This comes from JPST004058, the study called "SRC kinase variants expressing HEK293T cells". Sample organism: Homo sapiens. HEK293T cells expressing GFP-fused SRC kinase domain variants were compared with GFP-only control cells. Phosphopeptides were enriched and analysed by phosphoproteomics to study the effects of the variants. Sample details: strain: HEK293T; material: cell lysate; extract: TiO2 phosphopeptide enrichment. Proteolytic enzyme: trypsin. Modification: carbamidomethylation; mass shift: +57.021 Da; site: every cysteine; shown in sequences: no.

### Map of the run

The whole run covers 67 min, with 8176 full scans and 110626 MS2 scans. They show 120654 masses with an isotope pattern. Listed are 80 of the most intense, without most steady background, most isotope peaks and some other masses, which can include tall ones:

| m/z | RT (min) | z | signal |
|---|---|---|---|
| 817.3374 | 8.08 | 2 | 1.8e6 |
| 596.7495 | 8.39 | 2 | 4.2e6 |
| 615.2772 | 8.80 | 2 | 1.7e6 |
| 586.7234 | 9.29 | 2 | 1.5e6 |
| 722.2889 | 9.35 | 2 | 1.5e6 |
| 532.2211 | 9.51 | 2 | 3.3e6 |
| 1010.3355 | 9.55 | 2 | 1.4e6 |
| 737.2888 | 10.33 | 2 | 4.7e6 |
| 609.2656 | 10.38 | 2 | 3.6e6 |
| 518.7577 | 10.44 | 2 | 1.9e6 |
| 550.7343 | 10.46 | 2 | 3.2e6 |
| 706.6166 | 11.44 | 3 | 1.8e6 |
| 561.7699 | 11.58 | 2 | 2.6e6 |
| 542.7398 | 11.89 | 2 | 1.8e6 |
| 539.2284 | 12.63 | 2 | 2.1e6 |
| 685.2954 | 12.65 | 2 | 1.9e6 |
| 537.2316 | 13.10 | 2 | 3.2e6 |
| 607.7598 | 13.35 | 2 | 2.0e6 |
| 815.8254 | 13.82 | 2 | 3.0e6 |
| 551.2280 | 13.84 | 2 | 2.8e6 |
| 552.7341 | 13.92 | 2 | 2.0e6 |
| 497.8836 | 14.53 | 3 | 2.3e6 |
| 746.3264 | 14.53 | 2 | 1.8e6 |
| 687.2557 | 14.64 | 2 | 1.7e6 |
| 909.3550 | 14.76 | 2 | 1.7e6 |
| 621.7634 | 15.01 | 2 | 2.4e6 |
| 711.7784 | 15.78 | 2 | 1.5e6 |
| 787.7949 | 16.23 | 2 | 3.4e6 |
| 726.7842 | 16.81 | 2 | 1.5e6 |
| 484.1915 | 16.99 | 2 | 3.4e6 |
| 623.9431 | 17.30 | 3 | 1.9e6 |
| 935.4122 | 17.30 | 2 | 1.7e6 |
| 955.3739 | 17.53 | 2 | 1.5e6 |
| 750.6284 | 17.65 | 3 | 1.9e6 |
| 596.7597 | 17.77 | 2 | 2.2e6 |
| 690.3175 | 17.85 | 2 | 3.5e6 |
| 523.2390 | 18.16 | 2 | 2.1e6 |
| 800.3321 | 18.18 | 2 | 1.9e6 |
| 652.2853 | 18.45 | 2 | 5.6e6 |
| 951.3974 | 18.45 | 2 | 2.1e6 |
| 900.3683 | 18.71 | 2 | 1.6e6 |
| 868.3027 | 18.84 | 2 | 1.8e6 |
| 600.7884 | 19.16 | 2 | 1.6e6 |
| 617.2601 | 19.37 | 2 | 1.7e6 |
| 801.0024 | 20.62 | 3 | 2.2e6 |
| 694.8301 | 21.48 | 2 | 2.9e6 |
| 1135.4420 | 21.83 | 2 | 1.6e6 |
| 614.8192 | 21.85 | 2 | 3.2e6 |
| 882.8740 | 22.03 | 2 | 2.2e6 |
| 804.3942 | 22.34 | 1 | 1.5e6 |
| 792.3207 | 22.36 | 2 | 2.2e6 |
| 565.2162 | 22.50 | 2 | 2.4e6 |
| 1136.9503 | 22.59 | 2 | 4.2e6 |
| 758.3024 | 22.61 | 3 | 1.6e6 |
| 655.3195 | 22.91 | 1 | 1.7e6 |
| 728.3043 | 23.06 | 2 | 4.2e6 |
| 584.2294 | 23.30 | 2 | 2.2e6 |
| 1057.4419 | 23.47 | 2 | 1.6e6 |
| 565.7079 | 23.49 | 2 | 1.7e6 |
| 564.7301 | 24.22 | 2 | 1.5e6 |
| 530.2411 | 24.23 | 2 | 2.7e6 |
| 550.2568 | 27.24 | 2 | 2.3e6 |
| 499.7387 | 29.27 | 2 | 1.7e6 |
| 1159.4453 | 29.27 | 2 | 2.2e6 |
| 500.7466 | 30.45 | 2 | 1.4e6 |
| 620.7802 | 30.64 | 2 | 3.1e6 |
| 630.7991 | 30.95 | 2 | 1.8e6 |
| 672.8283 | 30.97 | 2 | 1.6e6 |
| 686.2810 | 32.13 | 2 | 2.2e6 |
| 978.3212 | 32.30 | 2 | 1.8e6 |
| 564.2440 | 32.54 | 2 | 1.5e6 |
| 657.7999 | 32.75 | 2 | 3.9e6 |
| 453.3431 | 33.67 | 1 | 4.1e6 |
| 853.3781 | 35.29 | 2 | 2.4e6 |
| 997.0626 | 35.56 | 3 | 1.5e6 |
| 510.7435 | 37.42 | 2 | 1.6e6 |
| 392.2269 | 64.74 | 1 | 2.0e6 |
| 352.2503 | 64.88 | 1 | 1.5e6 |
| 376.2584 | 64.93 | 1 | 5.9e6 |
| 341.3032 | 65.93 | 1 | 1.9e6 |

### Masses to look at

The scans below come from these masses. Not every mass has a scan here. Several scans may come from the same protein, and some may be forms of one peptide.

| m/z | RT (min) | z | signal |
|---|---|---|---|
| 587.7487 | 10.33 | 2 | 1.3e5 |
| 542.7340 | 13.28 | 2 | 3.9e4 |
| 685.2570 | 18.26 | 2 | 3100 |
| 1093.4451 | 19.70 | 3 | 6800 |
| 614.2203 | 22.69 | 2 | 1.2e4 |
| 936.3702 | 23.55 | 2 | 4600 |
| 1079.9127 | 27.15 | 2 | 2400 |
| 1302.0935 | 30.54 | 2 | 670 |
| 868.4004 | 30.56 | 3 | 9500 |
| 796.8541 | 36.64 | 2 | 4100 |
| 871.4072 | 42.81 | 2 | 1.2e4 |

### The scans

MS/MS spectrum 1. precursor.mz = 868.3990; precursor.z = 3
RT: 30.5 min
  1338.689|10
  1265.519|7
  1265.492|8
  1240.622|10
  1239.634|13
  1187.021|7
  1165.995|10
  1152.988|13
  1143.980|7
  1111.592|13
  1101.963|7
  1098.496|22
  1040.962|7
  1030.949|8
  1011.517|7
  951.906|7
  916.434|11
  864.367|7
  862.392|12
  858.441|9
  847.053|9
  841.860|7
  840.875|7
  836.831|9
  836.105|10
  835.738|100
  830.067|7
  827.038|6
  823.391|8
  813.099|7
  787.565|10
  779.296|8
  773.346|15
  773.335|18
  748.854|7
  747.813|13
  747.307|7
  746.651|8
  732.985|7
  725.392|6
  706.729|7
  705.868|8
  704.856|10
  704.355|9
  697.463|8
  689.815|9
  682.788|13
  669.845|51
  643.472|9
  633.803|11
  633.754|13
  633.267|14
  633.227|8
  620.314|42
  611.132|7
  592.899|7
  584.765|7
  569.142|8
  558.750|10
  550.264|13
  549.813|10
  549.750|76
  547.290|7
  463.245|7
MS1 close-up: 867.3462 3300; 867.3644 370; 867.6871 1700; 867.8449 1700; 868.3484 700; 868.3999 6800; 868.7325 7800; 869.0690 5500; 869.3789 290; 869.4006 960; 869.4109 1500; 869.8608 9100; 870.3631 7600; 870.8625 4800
What it could be:
* AVKPEPTNSSVEVS[+79.9663]PDIY[+79.9663]QQVR	90%
Marked peaks:
- y5, 773.335
- y8 +PDI, 1098.496
- y8 2+, 549.750
- y9 +S[+79.9663], 1265.492
- y10 2+ +V, 682.788
- y11 2+ +E, 747.307
- y19 2+, 1152.988
- b10, 1011.517
- b12 +VE, 1239.634
- b12 2+, 620.314
- b13 +V, 1338.689
- b13 2+, 669.845
- y10-H3PO4 2+, 633.803
- y17-H2O 2+, 1030.949
- y19-H2O 2+, 1143.980
- b11-NH3 2+, 547.290
- b14-H3PO4 2+, 704.355
- precursor-H3PO4 3+, 835.738
- precursor-H2O 3+, 862.392
- b14-H3PO4 2+ isotope, 704.856

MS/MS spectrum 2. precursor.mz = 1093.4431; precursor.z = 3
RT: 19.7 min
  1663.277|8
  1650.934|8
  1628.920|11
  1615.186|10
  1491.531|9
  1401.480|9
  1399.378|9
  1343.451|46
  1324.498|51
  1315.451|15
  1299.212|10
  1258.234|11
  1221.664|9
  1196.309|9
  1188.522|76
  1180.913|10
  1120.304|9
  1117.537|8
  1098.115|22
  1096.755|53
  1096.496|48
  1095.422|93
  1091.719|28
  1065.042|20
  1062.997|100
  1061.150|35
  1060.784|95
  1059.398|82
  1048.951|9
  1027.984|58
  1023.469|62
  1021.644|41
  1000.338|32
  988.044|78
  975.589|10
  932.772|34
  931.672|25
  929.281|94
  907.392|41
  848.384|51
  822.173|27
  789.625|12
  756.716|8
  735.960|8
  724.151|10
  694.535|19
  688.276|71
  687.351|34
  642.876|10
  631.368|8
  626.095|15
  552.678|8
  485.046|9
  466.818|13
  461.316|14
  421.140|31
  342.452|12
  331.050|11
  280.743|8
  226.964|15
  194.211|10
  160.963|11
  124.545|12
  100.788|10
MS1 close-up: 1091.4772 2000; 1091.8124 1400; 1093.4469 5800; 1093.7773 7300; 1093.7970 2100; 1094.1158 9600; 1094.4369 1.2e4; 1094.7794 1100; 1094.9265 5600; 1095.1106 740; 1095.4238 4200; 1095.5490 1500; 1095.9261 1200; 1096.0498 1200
What it could be:
* ACACAHGM[+15.9949]LAEDGASCREYAGYLLYS[+79.9663]ER selected as M+1	10%
* ACACAHGM[+15.9949]LAEDGASCREYAGY[+79.9663]LLYSER selected as M+1	10%
* ACACAHGM[+15.9949]LAEDGASCREYAGYLLY[+79.9663]SER selected as M+1	5%
* ACACAHGM[+15.9949]LAEDGASCREY[+79.9663]AGYLLYSER selected as M+1	5%
* other	70%
Too few site-determining ions to place the modification firmly.
Marked peaks, assuming the first:
- y7, 1023.469
- b10, 1059.398
- y19-H3PO4 2+, 1096.496

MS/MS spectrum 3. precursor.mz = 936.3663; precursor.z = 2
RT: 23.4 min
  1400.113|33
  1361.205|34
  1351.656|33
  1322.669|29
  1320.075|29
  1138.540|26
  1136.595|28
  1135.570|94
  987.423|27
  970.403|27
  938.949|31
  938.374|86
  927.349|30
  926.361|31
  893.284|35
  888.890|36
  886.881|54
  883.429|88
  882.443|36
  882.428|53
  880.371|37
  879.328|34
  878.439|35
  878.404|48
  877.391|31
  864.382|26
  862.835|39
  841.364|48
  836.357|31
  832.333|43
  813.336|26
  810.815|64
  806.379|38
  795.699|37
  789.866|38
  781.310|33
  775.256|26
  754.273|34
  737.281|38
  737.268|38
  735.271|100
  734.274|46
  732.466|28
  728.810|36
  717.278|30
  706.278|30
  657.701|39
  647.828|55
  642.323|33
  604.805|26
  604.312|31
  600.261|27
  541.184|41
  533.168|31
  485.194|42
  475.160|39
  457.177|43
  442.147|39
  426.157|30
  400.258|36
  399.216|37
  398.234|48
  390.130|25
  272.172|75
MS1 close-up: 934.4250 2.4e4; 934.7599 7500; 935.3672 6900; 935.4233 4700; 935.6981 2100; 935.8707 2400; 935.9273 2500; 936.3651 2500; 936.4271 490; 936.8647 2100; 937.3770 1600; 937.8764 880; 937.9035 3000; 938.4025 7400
What it could be: no reliable match

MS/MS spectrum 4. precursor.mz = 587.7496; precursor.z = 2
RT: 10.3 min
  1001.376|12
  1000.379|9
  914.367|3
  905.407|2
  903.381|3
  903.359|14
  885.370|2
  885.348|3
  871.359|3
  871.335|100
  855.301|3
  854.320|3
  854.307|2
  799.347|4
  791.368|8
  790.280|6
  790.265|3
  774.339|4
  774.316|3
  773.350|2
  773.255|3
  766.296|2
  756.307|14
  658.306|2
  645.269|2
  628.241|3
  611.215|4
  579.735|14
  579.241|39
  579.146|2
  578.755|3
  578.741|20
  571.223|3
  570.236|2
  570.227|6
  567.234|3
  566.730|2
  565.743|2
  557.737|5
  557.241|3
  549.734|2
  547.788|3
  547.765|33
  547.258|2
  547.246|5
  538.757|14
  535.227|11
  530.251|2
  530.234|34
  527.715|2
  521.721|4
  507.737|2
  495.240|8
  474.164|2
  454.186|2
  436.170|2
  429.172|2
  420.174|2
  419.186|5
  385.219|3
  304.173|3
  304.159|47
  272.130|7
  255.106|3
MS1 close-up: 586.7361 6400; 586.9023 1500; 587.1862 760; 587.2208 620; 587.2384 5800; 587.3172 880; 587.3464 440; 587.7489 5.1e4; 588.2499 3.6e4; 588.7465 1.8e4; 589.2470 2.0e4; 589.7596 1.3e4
What it could be:
* DRIY[+79.9663]QDER	99%
Marked peaks:
- y2 +ER, 304.159
- y3 +D, 419.186
- y4 +Q, 547.246
- y5 +Y[+79.9663], 790.280
- y6 +I, 903.359
- y7 2+ +R, 530.234
- b2 +DR, 272.130
- b3 +I, 385.219
- b4 +Y[+79.9663], 628.241
- b5 +Q, 756.307
- b6 +D, 871.335
- b6 2+, 436.170
- b7 +E, 1000.379
- y5-NH3, 773.255
- y6-H2O, 885.348
- y7-NH3 2+, 521.721
- b2-NH3, 255.106
- b4-NH3, 611.215
- b6-NH3, 854.307
- precursor-H3PO4 2+, 538.757
- precursor-H2O 2+, 578.741
- precursor-NH3 2+, 579.241

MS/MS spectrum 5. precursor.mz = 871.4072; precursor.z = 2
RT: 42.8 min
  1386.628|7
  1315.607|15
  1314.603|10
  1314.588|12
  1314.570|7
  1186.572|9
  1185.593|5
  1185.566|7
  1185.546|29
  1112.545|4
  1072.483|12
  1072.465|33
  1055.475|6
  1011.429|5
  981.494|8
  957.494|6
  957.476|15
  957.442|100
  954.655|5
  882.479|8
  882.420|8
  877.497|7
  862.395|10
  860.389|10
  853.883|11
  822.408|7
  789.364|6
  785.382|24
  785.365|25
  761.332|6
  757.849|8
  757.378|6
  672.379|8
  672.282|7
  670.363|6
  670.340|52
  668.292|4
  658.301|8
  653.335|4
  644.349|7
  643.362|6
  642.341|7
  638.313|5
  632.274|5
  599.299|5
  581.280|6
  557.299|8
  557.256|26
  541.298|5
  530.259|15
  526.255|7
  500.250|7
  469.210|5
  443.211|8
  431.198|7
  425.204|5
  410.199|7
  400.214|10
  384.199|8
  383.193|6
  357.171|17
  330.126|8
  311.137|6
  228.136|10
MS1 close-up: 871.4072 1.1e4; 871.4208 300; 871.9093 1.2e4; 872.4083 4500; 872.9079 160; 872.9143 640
What it could be:
* GAVEAELDPVEY[+79.9663]TLR	99%
Marked peaks:
- y4, 632.274
- y5 +E, 761.332
- y6 +V, 860.389
- y7 +P, 957.442
- y8 +D, 1072.465
- y9 +L, 1185.546
- y10 +E, 1314.603
- y12 2+ +EA, 757.849
- b3 +GAV, 228.136
- b4 +E, 357.171
- b6 +AE, 557.256
- b7 +L, 670.340
- b8 +D, 785.365
- b9 +P, 882.420
- b10 +V, 981.494
- b5-H2O, 410.199
- a7, 642.341
- precursor-H3PO4 2+, 822.408
- precursor-H2O 2+, 862.395
- internal EAEL, 443.211
- y10 isotope, 1315.607

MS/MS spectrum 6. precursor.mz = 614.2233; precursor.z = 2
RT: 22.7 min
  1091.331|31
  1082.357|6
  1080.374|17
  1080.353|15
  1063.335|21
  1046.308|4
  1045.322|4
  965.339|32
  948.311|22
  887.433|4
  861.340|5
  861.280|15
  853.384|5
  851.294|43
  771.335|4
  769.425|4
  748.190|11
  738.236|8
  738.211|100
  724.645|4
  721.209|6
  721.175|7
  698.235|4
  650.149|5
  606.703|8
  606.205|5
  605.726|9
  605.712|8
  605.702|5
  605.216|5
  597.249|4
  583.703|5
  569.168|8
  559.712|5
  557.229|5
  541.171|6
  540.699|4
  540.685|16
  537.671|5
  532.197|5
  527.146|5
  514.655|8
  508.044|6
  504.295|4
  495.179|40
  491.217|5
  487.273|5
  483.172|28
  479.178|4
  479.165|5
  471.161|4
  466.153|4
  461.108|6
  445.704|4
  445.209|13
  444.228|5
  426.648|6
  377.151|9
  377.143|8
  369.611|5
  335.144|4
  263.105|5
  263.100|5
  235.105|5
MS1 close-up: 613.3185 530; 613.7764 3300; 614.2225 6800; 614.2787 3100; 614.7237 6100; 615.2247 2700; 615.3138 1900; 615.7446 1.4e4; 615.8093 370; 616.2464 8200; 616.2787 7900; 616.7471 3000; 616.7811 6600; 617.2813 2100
What it could be:
* FDNLY[+79.9663]CCR	99%
Marked peaks:
- y2 +CR, 335.144
- y3 +C, 495.179
- y4 +Y[+79.9663], 738.211
- y4 2+, 369.611
- y5 +L, 851.294
- y6 +N, 965.339
- y6 2+, 483.172
- y7 +D, 1080.374
- y7 2+, 540.685
- b2 +FD, 263.105
- b3 +N, 377.143
- y4-NH3, 721.175
- y6-NH3, 948.311
- y7-NH3, 1063.335
- a2, 235.105
- precursor-H2O 2+, 605.216
- precursor-NH3 2+, 605.702
- internal NLY[+79.9663], 471.161
- precursor-H2O 2+ isotope, 605.712
- precursor-NH3 2+ isotope, 606.205

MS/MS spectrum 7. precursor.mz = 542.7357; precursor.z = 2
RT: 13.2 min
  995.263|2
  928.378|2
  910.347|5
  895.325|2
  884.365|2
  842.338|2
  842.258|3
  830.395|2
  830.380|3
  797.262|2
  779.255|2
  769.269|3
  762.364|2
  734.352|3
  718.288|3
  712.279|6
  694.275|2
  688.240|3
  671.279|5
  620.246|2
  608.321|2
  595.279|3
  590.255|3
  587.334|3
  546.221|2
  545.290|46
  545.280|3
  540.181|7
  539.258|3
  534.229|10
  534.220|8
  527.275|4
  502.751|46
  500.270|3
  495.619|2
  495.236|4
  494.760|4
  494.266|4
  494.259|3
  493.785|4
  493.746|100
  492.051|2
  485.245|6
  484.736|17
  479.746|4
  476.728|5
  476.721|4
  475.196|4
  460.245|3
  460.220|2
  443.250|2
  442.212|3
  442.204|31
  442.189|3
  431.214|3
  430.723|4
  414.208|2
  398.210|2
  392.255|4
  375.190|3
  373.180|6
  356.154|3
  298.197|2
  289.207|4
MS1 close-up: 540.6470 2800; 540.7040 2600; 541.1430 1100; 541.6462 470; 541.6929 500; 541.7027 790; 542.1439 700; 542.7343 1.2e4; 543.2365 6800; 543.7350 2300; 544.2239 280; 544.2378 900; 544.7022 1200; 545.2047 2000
What it could be:
* RSES[+79.9663]PCLR	99%
Marked peaks:
- y4, 545.290
- y5 +S[+79.9663], 712.279
- b3 +RSE, 373.180
- b4 +S[+79.9663], 540.181
- b6 +PC, 797.262
- b7 +L, 910.347
- y3-NH3, 431.214
- y4-H2O, 527.275
- y5-H2O, 694.275
- y7-H3PO4, 830.380
- b3-NH3, 356.154
- b4-H3PO4, 442.204
- b5-H3PO4, 539.258
- b6-H2O, 779.255
- a6, 769.269
- precursor-H3PO4 2+, 493.746
- precursor-NH3 2+, 534.220

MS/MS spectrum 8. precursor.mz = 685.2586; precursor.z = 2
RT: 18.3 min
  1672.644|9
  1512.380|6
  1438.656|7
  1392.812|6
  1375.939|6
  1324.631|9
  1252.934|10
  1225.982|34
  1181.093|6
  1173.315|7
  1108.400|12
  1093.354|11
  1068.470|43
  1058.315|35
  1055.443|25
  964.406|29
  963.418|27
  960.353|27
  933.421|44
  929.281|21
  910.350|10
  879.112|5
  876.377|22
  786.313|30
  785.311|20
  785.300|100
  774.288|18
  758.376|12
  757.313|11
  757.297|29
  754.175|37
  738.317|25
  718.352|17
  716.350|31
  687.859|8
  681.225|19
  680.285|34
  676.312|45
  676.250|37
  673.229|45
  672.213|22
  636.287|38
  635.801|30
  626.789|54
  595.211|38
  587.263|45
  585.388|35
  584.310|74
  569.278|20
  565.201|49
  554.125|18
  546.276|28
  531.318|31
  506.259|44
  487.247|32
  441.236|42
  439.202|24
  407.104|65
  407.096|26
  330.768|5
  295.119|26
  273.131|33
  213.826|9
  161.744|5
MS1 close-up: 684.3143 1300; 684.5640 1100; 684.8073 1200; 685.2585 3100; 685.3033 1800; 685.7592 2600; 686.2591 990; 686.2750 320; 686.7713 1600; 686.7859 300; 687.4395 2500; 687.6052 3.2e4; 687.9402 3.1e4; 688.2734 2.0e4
What it could be:
* YY[+79.9663]SCFQEHR	70%
* Y[+79.9663]YSCFQEHR	25%
Too few site-determining ions to place the modification firmly.
Marked peaks, assuming the first:
- y4, 569.278
- y5 +F, 716.350
- y6 +C, 876.377
- y7 +S, 963.418
- b2 +YY[+79.9663], 407.104
- b6, 929.281
- b7 +E, 1058.315
- y8-NH3 2+, 595.211
- precursor-H2O 2+, 676.250

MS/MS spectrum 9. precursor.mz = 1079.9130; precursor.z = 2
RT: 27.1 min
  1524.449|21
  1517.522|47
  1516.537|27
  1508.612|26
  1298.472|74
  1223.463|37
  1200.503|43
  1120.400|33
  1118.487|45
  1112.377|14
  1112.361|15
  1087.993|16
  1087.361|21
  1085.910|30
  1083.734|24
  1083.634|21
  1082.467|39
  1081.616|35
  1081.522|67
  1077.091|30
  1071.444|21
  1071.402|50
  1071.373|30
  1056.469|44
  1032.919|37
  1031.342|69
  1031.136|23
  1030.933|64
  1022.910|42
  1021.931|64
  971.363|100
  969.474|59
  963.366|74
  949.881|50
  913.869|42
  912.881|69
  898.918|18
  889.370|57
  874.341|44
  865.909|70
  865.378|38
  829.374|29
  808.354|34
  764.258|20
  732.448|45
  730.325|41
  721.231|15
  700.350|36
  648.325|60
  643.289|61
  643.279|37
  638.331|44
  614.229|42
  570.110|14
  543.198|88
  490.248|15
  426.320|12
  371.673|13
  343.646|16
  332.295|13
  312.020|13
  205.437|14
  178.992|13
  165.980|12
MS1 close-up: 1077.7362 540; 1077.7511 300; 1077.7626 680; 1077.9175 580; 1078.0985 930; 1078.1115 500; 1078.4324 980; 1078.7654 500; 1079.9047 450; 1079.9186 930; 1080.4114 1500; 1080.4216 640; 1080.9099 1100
What it could be:
* SMNPNVSMVSS[+79.9663]ASSS[+79.9663]PSSSR	15%
* SMNPNVSMVSS[+79.9663]ASSSPSSS[+79.9663]R	10%
* SMNPNVSMVSS[+79.9663]ASSSPS[+79.9663]SSR	10%
* SMNPNVSMVSS[+79.9663]ASSSPSS[+79.9663]SR	5%
* other	60%
Too few site-determining ions to place the modification firmly.
Marked peaks, assuming the first:
- y8, 874.341
- y10 +S[+79.9663]A, 1112.361
- y12 +VS, 1298.472
- y14 +SM, 1516.537
- y17 2+ +PNV, 913.869
- b6, 643.289
- b7 +S, 730.325
- y12-H3PO4, 1200.503
- precursor-H3PO4 2+, 1030.933
- precursor-NH3 2+, 1071.402

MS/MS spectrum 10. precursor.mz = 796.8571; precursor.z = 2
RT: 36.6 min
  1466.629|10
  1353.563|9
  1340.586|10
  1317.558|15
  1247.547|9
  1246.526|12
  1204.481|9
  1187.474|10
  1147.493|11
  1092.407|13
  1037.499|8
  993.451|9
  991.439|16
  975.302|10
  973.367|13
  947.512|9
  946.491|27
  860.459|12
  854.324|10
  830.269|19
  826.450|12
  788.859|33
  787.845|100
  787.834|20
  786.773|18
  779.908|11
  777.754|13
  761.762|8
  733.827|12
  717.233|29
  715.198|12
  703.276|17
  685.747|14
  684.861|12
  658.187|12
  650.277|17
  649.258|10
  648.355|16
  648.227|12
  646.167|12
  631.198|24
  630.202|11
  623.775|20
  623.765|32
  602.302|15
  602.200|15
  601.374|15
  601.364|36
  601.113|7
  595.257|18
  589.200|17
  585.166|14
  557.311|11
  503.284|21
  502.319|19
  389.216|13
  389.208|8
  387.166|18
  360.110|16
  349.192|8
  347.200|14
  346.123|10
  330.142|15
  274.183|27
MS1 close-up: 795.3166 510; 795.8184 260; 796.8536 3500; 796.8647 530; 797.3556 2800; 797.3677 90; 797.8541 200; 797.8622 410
What it could be:
* QFAGY[+79.9663]SEEVLDVR	99%
Marked peaks:
- y2 +VR, 274.183
- y3 +D, 389.216
- y5 +VL, 601.364
- y8 +SEE, 946.491
- y9 2+ +Y[+79.9663], 595.257
- y10 +G, 1246.526
- y10 2+, 623.775
- y11 +A, 1317.558
- b10, 1204.481
- y11-H2O 2+, 650.277
- b3-NH3, 330.142
- b4-NH3, 387.166
- b5-NH3, 630.202
- b6-NH3, 717.233
- b8-NH3, 975.302
- b10-NH3, 1187.474
- precursor-H2O 2+, 787.845
- internal SEE, 346.123

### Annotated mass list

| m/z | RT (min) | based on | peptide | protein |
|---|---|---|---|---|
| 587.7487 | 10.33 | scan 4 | DRIY[+79.9663]QDER | SATB2 (or a close relative) |
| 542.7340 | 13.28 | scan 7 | RSES[+79.9663]PCLR | SATB2 |
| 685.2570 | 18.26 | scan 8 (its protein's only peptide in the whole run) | YY[+79.9663]SCFQEHR (site uncertain) | ZNF618 (rests on one peptide) |
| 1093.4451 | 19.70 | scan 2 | ACACAHGM[+15.9949]LAEDGASCREYAGYLLYS[+79.9663]ER selected as M+1 (only a guess) | LRP1, if the peptide is right |
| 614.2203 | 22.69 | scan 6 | FDNLY[+79.9663]CCR | AHCYL1 (or a close relative) |
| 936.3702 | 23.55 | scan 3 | unassigned | - |
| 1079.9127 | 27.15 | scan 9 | SMNPNVSMVSS[+79.9663]ASSS[+79.9663]PSSSR (only a guess) | SATB2, if the peptide is right |
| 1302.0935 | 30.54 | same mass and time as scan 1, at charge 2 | AVKPEPTNSSVEVS[+79.9663]PDIY[+79.9663]QQVR | SATB2 |
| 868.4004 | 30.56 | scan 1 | AVKPEPTNSSVEVS[+79.9663]PDIY[+79.9663]QQVR | SATB2 |
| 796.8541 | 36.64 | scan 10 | QFAGY[+79.9663]SEEVLDVR | TBL3 |
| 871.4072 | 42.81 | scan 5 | GAVEAELDPVEY[+79.9663]TLR | POP7 |

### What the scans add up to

- Scans 1, 4 and 7: 3 peptides of DNA-binding protein SATB2 (SATB2, Q9UPW6). These scans cover residues 4-11, 348-369 and 430-437 of its 733 residues. 1 of the peptides could also come from a close relative. Scan 9 may belong here too.